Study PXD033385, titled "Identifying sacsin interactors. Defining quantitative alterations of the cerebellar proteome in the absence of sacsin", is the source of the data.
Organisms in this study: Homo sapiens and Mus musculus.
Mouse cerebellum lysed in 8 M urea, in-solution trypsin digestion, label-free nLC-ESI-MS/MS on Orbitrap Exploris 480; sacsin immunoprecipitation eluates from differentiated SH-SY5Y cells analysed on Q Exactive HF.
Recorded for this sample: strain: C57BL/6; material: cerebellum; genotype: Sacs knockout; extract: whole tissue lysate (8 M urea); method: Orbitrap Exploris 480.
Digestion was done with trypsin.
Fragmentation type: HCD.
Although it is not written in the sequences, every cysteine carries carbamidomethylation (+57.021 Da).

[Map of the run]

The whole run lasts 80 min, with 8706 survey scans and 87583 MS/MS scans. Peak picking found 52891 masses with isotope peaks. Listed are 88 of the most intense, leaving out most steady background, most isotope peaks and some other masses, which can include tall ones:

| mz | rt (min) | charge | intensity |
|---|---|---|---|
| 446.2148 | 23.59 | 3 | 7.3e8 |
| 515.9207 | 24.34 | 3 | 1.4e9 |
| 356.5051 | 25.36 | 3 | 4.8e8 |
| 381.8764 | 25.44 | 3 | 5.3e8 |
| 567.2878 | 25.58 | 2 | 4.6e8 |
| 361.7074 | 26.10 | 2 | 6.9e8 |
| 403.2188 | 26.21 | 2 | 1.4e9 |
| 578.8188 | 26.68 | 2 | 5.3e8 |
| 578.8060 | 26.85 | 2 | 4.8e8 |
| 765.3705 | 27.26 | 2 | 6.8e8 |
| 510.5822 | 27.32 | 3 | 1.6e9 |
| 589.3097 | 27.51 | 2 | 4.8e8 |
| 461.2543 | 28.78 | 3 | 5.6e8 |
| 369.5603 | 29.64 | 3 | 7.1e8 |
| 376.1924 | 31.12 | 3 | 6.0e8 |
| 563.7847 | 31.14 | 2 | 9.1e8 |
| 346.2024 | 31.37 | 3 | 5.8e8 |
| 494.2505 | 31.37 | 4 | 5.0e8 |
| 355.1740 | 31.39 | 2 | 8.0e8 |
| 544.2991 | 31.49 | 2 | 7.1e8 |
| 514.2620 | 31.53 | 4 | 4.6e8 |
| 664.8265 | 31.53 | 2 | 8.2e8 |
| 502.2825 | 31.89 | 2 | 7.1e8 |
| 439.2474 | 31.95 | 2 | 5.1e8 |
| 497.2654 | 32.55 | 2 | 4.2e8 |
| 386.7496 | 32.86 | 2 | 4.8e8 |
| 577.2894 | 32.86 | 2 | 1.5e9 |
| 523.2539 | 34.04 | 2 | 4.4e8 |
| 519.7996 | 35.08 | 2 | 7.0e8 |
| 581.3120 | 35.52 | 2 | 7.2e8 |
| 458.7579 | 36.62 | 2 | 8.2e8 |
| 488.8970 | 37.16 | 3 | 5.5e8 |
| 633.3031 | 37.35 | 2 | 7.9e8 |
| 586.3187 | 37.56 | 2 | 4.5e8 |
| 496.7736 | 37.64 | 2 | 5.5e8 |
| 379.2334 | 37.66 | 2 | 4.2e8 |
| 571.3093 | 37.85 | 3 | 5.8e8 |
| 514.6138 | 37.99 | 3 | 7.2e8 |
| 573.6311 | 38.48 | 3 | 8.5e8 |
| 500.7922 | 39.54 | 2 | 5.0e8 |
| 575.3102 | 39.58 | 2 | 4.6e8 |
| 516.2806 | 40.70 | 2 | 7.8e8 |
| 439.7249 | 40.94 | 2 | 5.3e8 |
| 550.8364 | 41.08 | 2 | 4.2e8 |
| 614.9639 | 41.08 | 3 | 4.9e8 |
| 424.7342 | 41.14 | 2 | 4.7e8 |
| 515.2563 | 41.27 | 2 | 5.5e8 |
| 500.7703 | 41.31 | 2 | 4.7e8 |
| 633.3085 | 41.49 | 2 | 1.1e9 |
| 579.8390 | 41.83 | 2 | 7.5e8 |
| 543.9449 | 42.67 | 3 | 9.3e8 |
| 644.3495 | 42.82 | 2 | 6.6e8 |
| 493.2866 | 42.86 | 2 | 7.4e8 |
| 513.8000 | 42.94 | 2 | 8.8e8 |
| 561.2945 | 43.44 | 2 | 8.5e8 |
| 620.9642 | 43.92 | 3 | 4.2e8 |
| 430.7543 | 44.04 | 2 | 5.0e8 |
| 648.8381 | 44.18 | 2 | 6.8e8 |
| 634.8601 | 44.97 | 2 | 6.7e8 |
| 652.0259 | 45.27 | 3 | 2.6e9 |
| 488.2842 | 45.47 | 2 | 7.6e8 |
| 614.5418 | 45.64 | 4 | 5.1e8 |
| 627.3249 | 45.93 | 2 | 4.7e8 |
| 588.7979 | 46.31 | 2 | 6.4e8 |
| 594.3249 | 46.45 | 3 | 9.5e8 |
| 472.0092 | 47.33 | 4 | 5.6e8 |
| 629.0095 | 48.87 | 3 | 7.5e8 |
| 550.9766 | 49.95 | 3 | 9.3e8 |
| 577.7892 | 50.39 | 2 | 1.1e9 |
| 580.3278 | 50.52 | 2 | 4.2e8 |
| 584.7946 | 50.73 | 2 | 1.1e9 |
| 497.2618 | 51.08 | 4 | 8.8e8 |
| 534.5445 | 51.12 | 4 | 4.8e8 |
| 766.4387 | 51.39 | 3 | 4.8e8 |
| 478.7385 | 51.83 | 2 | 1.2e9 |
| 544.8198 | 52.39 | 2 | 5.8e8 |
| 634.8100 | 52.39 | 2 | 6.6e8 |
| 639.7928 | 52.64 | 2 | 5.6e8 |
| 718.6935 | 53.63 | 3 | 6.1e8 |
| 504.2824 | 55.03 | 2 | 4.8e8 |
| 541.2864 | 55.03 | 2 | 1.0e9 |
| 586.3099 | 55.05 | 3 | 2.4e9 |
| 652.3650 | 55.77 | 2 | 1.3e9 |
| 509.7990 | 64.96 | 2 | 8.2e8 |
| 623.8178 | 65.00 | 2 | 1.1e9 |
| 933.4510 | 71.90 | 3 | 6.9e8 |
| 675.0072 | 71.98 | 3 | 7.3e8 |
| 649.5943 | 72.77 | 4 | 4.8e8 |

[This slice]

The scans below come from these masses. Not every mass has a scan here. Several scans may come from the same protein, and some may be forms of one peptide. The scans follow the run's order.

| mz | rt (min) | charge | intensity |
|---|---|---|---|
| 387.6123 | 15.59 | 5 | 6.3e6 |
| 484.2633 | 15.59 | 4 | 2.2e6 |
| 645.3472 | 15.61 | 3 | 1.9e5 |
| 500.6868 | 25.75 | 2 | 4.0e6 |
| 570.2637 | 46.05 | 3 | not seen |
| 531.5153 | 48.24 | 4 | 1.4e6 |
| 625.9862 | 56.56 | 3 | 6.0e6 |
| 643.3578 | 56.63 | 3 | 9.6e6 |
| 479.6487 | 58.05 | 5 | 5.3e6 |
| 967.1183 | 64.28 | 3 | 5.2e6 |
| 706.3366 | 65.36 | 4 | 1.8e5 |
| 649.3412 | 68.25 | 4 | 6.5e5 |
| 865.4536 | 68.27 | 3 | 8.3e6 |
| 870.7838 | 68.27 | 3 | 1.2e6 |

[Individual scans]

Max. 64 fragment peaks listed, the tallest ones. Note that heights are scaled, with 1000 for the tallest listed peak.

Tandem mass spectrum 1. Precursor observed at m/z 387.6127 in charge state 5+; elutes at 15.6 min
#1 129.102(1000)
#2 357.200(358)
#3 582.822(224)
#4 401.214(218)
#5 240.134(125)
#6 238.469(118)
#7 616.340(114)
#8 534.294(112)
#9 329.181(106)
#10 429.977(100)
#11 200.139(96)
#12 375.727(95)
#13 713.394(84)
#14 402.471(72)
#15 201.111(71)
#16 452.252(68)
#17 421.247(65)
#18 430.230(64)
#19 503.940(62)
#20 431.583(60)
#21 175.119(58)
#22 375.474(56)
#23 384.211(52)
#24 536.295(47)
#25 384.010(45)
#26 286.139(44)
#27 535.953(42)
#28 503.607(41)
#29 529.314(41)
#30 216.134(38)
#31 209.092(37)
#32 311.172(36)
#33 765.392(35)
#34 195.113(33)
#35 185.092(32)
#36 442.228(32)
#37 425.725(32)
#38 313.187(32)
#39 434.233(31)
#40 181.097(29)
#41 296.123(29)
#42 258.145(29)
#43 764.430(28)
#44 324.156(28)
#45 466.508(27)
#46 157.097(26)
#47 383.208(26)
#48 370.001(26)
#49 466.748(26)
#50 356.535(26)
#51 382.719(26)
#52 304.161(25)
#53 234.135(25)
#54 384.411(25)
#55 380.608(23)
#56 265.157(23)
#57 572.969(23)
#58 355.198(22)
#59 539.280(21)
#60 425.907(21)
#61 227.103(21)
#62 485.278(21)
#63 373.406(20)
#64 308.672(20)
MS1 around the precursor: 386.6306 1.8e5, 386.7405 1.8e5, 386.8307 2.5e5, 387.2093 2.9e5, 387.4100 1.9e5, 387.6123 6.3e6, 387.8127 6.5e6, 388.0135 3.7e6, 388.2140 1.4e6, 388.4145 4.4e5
Potential peptides:
- AKEPSEKPPEKPSKPER (99%)
Protein: Microtubule-associated protein 1A (Map1a, Q9QYR6)
Interpreted peaks:
- 157.097: PS-28 internal
- 175.119: y1
- 185.092: PS internal
- 195.113: PP internal
- 200.139: b2
- 201.111: y3^2
- 209.092: EP-18 internal
- 216.134: SK internal
- 227.103: EP internal
- 238.469: y6^3
- 240.134: KE-18 internal
- 258.145: KE internal
- 265.157: y4^2
- 304.161: y2
- 308.672: y5^2
- 311.172: b3-18
- 313.187: KPS internal
- 324.156: PPE internal
- 329.181: b3
- 355.198: KEP internal
- 356.535: y9^3
- 357.200: y6^2
- 373.406: y16^5
- 383.208: y3-18
- 384.010: precursor-18^5
- 384.211: precursor-17^5
- 384.411: precursor-17^5 M+1
- 401.214: y3
- 421.247: y7^2
- 425.725: b8-17^2
- 431.583: y11^3
- 434.233: b8^2
- 442.228: KEPS internal
- 452.252: EKPP internal
- 503.607: y13^3
- 503.940: y13^3 M+1
- 529.314: y4
- 534.294: y9^2
- 535.953: y14^3
- 539.280: PSEKP internal
- 582.822: y10^2
- 616.340: y5
- 713.394: y6

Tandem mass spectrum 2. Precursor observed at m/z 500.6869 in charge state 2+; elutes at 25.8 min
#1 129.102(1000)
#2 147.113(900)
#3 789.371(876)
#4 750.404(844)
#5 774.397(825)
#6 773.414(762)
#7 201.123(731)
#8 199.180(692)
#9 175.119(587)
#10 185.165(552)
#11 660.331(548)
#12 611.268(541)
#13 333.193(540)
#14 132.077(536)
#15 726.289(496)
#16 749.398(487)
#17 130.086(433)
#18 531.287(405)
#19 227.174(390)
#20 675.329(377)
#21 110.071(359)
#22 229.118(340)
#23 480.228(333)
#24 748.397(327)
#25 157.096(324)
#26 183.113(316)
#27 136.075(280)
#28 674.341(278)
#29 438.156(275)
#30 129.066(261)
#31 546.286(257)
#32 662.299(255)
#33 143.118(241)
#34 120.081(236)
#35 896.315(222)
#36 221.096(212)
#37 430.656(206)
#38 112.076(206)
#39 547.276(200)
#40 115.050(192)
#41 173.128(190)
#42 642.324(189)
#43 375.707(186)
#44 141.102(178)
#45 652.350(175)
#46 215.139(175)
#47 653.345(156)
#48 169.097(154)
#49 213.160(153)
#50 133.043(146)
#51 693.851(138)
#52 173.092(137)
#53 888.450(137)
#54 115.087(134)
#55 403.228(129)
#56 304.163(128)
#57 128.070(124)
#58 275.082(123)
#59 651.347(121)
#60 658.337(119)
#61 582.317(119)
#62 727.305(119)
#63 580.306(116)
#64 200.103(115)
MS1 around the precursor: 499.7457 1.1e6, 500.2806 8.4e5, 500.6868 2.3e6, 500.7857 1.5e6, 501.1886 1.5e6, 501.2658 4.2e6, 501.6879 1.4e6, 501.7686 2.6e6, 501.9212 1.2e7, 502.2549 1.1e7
Potential peptides:
- NCDMM(+15.99)WK (95%)
Protein: Dihydropteridine reductase (Qdpr, Q8BVI4)
Interpreted peaks:
- 129.102: y1-18
- 130.086: y1-17
- 133.043: imm. C(cam)
- 147.113: y1
- 275.082: b2
- 333.193: y2
- 480.228: y3
- 611.268: y4
- 662.299: y5-64
- 726.289: y5

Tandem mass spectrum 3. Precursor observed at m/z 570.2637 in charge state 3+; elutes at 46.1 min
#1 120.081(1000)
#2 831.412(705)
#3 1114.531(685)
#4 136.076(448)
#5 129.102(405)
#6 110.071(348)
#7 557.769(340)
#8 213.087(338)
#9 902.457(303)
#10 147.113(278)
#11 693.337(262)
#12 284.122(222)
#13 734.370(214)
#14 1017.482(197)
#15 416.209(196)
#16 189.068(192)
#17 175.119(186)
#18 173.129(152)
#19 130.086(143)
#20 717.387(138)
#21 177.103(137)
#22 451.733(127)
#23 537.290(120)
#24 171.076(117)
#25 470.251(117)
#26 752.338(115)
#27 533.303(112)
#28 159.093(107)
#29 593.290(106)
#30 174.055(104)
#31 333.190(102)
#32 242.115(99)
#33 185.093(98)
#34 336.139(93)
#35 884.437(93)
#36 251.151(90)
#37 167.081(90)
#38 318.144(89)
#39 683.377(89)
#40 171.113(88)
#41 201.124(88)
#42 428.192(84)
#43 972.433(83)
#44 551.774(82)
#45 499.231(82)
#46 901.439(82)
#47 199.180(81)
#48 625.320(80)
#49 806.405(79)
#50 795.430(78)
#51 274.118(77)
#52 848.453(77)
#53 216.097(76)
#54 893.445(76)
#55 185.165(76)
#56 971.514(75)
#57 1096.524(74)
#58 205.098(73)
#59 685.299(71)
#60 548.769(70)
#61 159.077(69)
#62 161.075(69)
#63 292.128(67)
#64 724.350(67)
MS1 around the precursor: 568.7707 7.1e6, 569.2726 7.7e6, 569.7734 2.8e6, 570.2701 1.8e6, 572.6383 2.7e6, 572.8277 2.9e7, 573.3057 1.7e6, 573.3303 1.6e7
Potential peptides:
- MGFSTAPDAPYTHWK (99%)
Protein: Protein arginine N-methyltransferase 8 (Prmt8, Q6PAK3)
Interpreted peaks:
- 110.071: imm. H
- 120.081: imm. F
- 129.102: y1-18
- 130.086: y1-17
- 136.076: imm. Y
- 147.113: y1
- 159.093: imm. W
- 161.075: a2
- 177.103: GF-28 internal
- 185.093: PD-28 internal
- 189.068: b2
- 205.098: GF internal
- 213.087: PD internal
- 274.118: GFS-18 internal
- 284.122: APD internal
- 292.128: GFS internal
- 333.190: y2
- 336.139: b3
- 416.209: y6^2
- 451.733: y7^2
- 470.251: y3
- 499.231: PYTH internal
- 548.769: y9-18^2
- 557.769: y9^2
- 593.290: y10^2
- 734.370: y5
- 752.338: y13-17^2
- 831.412: y6
- 884.437: y7-18
- 902.457: y7
- 1017.482: y8
- 1096.524: y9-18
- 1114.531: y9

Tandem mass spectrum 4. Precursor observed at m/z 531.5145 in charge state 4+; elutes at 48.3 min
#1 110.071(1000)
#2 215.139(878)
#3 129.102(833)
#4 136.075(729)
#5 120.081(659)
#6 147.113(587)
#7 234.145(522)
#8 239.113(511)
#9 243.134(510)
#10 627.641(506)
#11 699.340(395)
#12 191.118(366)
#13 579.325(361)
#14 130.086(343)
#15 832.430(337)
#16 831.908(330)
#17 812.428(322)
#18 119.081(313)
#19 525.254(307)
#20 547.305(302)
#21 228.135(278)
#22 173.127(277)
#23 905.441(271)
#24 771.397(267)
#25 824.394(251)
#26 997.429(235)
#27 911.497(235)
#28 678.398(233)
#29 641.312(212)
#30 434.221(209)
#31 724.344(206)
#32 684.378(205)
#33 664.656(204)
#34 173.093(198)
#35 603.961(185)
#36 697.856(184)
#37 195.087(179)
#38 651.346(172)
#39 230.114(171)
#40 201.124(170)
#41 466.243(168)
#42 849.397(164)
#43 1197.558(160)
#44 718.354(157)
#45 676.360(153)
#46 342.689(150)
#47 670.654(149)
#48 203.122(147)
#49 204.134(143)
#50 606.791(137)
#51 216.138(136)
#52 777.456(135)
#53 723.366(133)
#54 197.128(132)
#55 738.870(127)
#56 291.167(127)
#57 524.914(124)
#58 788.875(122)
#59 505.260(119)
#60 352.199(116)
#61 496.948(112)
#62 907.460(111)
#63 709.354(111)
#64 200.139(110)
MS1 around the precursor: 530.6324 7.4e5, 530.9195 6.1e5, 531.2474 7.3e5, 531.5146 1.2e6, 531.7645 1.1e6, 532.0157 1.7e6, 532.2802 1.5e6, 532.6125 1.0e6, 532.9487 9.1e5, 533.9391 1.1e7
Potential peptides:
- LEAFNSRYEELSHLAESK (99%)
Protein: Utrophin (Utrn, E9Q6R7)
Interpreted peaks:
- 110.071: imm. H
- 120.081: imm. F
- 129.102: y1-18
- 130.086: y1-17
- 136.075: imm. Y
- 147.113: y1
- 173.093: y3-18^2
- 173.127: LS-28 internal
- 201.124: LS internal
- 215.139: a2
- 216.138: y2-18
- 234.145: y2
- 243.134: b2
- 342.689: y6^2
- 434.221: y4
- 547.305: y5
- 603.961: y15^3
- 627.641: y16^3
- 670.654: y17^3
- 684.378: y6
- 771.397: y7
- 788.875: b13^2
- 831.908: y14^2
- 905.441: y15^2

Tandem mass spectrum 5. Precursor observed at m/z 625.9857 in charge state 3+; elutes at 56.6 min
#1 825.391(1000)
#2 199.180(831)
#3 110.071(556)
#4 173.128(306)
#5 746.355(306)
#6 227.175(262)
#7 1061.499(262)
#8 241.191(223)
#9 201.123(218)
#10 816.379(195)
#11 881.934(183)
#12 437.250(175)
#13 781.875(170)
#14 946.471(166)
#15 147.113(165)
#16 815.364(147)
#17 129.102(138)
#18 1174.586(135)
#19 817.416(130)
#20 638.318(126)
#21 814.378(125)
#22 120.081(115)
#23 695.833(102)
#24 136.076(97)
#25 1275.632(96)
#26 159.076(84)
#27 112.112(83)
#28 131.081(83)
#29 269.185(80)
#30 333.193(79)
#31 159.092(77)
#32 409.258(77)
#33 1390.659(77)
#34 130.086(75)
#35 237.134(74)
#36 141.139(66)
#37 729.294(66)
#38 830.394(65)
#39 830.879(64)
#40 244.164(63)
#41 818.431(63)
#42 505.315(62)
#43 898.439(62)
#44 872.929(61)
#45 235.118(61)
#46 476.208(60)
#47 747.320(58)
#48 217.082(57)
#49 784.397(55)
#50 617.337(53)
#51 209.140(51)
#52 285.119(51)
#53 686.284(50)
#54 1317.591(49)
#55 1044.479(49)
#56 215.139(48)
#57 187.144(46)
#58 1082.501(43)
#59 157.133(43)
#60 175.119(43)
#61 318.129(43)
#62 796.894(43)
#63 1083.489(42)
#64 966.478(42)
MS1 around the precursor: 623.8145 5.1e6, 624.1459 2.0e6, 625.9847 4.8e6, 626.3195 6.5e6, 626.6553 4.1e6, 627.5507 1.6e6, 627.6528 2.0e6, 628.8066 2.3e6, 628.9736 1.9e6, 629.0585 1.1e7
Potential peptides:
- LLSATDTLDEAERQWK (99%)
Protein: Acetylcholinesterase (Ache, P21836)
Interpreted peaks:
- 129.102: y1-18
- 130.086: y1-17
- 131.081: SA-28 internal
- 147.113: y1
- 159.076: SA internal
- 159.092: imm. W
- 173.128: LS-28 internal
- 187.144: TL-28 internal
- 199.180: a2
- 201.123: LS internal
- 215.139: TL internal
- 217.082: TD internal
- 227.175: b2
- 318.129: TDT internal
- 333.193: y2
- 638.318: y10^2
- 695.833: y11^2
- 746.355: y12^2
- 781.875: y13^2
- 816.379: y14-18^2
- 825.391: y14^2
- 872.929: y15-18^2
- 881.934: y15^2
- 946.471: y7
- 1044.479: y8-17
- 1061.499: y8
- 1174.586: y9
- 1275.632: y10
- 1390.659: y11

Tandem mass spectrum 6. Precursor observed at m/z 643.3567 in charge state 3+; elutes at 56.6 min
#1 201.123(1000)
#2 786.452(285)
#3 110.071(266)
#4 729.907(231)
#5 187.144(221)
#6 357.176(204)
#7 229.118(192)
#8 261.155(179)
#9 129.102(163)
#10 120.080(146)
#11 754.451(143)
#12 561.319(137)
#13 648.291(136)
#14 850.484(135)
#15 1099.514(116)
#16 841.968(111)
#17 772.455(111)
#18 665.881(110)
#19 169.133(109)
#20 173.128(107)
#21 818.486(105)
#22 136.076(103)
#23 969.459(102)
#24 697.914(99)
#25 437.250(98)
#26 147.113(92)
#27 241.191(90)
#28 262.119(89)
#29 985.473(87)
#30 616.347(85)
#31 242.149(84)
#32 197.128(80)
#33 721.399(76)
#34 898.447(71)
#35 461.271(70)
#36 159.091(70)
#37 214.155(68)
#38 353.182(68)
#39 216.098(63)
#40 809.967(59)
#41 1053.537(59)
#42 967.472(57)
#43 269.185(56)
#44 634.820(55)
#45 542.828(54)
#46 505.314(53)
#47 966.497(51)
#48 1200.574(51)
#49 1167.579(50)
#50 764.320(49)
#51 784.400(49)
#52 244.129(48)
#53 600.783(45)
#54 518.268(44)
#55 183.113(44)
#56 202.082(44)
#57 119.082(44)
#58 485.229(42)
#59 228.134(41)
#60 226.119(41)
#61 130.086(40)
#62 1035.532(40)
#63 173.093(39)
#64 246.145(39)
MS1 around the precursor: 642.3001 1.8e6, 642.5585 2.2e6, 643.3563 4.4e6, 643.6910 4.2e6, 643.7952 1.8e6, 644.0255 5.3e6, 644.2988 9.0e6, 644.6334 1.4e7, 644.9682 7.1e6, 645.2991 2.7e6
Potential peptides:
- DIQIQVM(+15.99)GRVPTISINK (99%)
Protein: Adenylyl cyclase-associated protein 2 (Cap2, Q9CYT6)
Interpreted peaks:
- 129.102: y1-18
- 130.086: y1-17
- 147.113: y1
- 169.133: VP-28 internal
- 197.128: VP internal
- 201.123: a2
- 214.155: IQ-28 internal
- 228.134: QV internal
- 229.118: b2
- 242.149: IQ internal
- 244.129: y2-17
- 261.155: y2
- 357.176: b3
- 461.271: y4
- 505.314: y9-18^2
- 542.828: y10^2
- 616.347: y11^2
- 665.881: y12^2
- 721.399: y13-17^2
- 729.907: y13^2
- 754.451: y7-18
- 772.455: y7
- 786.452: y14^2
- 841.968: y15-17^2
- 850.484: y15^2

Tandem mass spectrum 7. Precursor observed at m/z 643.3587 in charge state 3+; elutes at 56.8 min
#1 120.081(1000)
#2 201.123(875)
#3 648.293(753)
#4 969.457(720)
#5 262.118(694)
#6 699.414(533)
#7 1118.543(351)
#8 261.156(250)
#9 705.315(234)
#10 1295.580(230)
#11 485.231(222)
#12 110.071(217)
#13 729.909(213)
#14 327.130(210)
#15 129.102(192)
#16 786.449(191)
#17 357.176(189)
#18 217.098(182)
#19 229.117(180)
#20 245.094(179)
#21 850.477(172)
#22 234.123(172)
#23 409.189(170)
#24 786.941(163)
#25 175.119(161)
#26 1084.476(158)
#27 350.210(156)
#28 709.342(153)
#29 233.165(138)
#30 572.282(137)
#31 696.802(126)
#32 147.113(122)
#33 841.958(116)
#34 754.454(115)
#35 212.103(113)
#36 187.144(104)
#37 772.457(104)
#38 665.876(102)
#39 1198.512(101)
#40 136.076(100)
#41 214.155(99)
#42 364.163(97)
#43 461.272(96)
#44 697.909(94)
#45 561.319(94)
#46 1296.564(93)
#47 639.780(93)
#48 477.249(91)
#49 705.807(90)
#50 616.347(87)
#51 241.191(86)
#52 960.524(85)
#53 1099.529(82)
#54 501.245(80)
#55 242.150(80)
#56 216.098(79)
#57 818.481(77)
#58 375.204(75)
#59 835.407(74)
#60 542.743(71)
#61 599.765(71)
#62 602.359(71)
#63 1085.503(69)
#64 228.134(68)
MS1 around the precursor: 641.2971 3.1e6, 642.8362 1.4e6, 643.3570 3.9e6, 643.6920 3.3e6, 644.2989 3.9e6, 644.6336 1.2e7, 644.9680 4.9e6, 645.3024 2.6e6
Same precursor as scan 6 and at about the same time. The peaks in common include scan 6's y2, y4, y7, y11^2, y12^2, y13^2, y14^2 and y15^2.
Potential peptides:
- DIQIQVM(+15.99)GRVPTISINK (99%)
Protein: Adenylyl cyclase-associated protein 2 (Cap2, Q9CYT6)
Interpreted peaks:
- 129.102: y1-18
- 147.113: y1
- 201.123: a2
- 229.117: b2
- 261.156: y2
- 357.176: b3
- 461.272: y4
- 616.347: y11^2
- 665.876: y12^2
- 697.909: y13-64^2
- 729.909: y13^2
- 754.454: y7-18
- 772.457: y7
- 786.449: y14^2
- 818.481: y15-64^2
- 841.958: y15-17^2
- 850.477: y15^2
Looks chimeric with: FNFLNPNDPYHAYYR [z=3] - y1 175.119, b2 262.118, b3 409.189, y3 501.245, y4 572.282, y5 709.342, y7 969.457, y10 1295.580

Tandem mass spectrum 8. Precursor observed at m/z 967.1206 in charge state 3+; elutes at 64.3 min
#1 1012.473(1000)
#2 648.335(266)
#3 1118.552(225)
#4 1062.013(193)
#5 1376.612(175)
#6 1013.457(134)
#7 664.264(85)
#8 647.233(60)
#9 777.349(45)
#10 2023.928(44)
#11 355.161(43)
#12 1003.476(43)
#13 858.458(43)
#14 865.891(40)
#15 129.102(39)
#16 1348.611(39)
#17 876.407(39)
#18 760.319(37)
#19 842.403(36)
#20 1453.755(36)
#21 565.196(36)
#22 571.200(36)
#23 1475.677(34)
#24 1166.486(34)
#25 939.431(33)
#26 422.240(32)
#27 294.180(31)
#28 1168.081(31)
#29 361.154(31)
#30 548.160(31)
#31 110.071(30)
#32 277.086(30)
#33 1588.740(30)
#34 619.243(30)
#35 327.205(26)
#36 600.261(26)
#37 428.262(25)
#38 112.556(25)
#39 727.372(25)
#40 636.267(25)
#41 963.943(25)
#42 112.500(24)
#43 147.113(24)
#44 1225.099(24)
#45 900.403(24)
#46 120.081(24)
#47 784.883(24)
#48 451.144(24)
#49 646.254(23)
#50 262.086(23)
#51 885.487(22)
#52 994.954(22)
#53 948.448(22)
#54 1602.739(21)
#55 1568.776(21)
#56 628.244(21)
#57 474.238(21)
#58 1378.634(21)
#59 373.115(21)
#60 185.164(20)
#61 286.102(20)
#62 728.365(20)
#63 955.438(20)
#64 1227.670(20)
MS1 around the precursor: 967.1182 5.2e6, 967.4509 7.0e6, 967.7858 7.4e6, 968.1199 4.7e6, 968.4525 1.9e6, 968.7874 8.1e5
Potential peptides:
- SSEM(+15.99)NVLVPQDDDYREFPIPEQFK (99%)
Protein: Adenylyl cyclase-associated protein 2 (Cap2, Q9CYT6)
Interpreted peaks:
- 120.081: imm. F
- 129.102: y1-18
- 147.113: y1
- 262.086: M(+15.99)N internal
- 277.086: EM(+15.99) internal
- 286.102: b3-18
- 294.180: y2
- 327.205: NVL internal
- 355.161: PEQ internal
- 361.154: M(+15.99)NV internal
- 422.240: y3
- 451.144: b4
- 474.238: M(+15.99)NVL internal
- 548.160: b5-17
- 565.196: b5
- 571.200: PQDDD internal
- 600.261: b6-64
- 636.267: a6
- 646.254: b6-18
- 647.233: b6-17
- 648.335: y5
- 664.264: b6
- 727.372: y11^2
- 760.319: b7-17
- 777.349: b7
- 784.883: y12^2
- 842.403: y13^2
- 858.458: y7
- 876.407: b8
- 955.438: b9-18
- 963.943: y15^2
- 1003.476: y16-18^2
- 1012.473: y16^2
- 1062.013: y17^2
- 1118.552: y18^2
- 1168.081: y19^2
- 1225.099: y20^2
- 1453.755: y11
- 1568.776: y12
- 2023.928: y16

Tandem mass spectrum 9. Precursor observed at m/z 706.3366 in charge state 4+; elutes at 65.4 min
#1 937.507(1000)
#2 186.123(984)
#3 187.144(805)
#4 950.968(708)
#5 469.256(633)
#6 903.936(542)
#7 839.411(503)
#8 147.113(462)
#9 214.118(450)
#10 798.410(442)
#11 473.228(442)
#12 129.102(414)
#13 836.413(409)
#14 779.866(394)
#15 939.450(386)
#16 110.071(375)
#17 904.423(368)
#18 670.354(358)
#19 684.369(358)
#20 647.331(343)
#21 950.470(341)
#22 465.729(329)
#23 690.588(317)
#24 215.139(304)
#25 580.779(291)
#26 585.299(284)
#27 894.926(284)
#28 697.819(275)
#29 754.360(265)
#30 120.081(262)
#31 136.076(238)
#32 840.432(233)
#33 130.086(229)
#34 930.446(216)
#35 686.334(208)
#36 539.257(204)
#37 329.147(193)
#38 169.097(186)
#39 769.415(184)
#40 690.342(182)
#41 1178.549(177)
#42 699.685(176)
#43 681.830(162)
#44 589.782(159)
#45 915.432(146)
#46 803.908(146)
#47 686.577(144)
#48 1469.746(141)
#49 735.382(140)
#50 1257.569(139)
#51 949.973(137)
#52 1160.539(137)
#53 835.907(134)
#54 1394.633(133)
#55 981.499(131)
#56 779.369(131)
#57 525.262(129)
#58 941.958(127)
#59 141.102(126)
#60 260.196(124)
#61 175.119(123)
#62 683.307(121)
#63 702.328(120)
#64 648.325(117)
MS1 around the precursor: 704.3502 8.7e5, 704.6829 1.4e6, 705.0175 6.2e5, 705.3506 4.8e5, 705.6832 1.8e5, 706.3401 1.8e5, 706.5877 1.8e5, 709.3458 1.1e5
Potential peptides:
- ERVEAVNM(+15.99)AEGIIHDTETKMEEFK (90%)
Protein: Stress-70 protein, mitochondrial (Hspa9, P38647)
Interpreted peaks:
- 110.071: imm. H
- 120.081: imm. F
- 129.102: y1-18
- 130.086: y1-17
- 147.113: y1
- 473.228: b8^2
- 585.299: b5
- 683.307: y5
- 684.369: b6
- 690.342: precursor-64^4
- 690.588: precursor-64^4 M+1
- 697.819: y11^2
- 754.360: y12^2
- 798.410: b7
- 839.411: y14^2
- 894.926: y15-18^2
- 903.936: y15^2
- 930.446: y16-18^2
- 939.450: y16^2
- 1257.569: y10
- 1394.633: y11

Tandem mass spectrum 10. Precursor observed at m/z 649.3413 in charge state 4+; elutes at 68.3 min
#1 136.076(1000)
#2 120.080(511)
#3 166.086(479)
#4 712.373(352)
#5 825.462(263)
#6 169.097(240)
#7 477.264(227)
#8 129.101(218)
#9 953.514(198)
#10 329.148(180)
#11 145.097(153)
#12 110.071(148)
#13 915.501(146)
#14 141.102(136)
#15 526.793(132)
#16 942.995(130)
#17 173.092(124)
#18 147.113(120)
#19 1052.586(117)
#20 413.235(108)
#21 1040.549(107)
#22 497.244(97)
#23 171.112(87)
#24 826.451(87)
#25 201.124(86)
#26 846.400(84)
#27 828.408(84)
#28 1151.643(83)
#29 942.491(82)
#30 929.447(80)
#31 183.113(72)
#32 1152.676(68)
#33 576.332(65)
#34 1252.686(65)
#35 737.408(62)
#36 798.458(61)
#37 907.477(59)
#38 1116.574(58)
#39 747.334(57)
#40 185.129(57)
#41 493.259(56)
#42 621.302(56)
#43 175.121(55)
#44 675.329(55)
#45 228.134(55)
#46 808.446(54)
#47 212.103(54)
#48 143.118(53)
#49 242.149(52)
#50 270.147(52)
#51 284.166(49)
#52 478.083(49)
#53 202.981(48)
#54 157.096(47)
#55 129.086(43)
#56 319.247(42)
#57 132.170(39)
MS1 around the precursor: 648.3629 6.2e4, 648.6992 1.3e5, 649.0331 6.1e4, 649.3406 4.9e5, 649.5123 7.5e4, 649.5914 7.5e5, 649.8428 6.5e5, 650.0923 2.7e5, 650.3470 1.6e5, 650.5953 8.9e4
Potential peptides:
- RPNSGSLIQVVTTDGKTELTPAYF (90%)
Protein: Dihydropteridine reductase (Qdpr, Q8BVI4)
Interpreted peaks:
- 120.080: imm. F
- 136.076: imm. Y
- 141.102: PA-28 internal
- 166.086: y1
- 169.097: PA internal
- 183.113: SL-18 internal
- 201.124: SL internal
- 212.103: PN internal
- 228.134: QV internal
- 242.149: IQ internal
- 329.148: y2
- 413.235: b8^2
- 477.264: b9^2
- 497.244: y4
- 526.793: b10^2
- 576.332: b11^2
- 621.302: y11^2
- 712.373: b7
- 808.446: b8-17
- 825.462: b8
- 942.491: b18^2
- 942.995: b18^2 M+1
- 953.514: b9
- 1040.549: b20-18^2
- 1052.586: b10
- 1151.643: b11
- 1252.686: b12

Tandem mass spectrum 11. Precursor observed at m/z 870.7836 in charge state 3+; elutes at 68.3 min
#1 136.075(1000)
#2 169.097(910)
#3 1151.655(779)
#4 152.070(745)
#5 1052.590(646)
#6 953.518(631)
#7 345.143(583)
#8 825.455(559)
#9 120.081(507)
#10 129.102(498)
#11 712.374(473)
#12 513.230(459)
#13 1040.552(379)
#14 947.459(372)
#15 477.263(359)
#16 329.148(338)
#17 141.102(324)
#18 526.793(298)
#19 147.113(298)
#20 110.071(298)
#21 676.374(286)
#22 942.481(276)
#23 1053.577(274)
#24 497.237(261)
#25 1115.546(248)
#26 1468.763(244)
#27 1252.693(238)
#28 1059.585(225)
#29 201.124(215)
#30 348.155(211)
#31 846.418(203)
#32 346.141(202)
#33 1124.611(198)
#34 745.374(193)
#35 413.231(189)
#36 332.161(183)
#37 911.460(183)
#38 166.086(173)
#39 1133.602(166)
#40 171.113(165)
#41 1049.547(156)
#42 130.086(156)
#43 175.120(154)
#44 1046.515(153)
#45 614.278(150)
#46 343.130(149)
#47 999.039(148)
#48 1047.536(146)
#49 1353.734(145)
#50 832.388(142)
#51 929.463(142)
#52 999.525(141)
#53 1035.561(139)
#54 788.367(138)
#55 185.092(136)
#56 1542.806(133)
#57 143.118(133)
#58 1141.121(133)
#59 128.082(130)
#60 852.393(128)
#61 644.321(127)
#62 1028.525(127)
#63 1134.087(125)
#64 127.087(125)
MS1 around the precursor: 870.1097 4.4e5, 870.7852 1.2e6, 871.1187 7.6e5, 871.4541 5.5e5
Potential peptides:
- RPNSGSLIQVVTTDGKTELTP(+15.99)AYF (50%)
- none of these (50%)
Protein: Dihydropteridine reductase (Qdpr, Q8BVI4), if the peptide is right
Interpreted peaks:
- 120.081: imm. F
- 136.075: imm. Y
- 166.086: y1
- 185.092: P(+15.99)A internal
- 201.124: SL internal
- 329.148: y2
- 348.155: P(+15.99)AY internal
- 413.231: b8^2
- 477.263: b9^2
- 513.230: y4
- 526.793: b10^2
- 614.278: y5
- 712.374: b7
- 825.455: b8
- 942.481: b18^2
- 953.518: b9
- 999.039: b19^2
- 1035.561: b10-17
- 1040.552: b20-18^2
- 1049.547: b20^2
- 1052.590: b10
- 1151.655: b11
- 1252.693: b12
- 1353.734: b13
- 1468.763: b14

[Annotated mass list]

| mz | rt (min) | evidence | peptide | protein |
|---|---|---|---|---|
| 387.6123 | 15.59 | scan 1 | AKEPSEKPPEKPSKPER | Map1a |
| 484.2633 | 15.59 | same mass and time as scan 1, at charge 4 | AKEPSEKPPEKPSKPER | Map1a |
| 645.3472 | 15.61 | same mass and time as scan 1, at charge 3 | AKEPSEKPPEKPSKPER | Map1a |
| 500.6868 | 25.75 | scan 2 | NCDMM(+15.99)WK | Qdpr |
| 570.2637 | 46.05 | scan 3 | MGFSTAPDAPYTHWK | Prmt8 |
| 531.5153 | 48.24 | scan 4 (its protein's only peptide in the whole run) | LEAFNSRYEELSHLAESK | Utrn (rests on one peptide) |
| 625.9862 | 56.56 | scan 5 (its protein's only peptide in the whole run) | LLSATDTLDEAERQWK | Ache (rests on one peptide) |
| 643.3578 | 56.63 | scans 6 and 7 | DIQIQVM(+15.99)GRVPTISINK | Cap2 |
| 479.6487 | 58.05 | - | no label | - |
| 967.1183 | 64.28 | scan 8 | SSEM(+15.99)NVLVPQDDDYREFPIPEQFK | Cap2 |
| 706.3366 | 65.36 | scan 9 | ERVEAVNM(+15.99)AEGIIHDTETKMEEFK | Hspa9 |
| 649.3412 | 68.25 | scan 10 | RPNSGSLIQVVTTDGKTELTPAYF | Qdpr |
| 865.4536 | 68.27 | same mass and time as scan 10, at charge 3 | RPNSGSLIQVVTTDGKTELTPAYF | Qdpr |
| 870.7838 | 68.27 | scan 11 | RPNSGSLIQVVTTDGKTELTP(+15.99)AYF (only a guess) | Qdpr, if the peptide is right |

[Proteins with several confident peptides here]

- Scans 2 and 10: 2 peptides of Dihydropteridine reductase (Qdpr, Q8BVI4). These scans cover residues 100-106 and 218-241 of its 241 residues. Scan 11 may belong here too.
- Scans 6, 7 and 8: 2 peptides of Adenylyl cyclase-associated protein 2 (Cap2, Q9CYT6). These scans cover residues 398-414 and 436-459 of its 476 residues.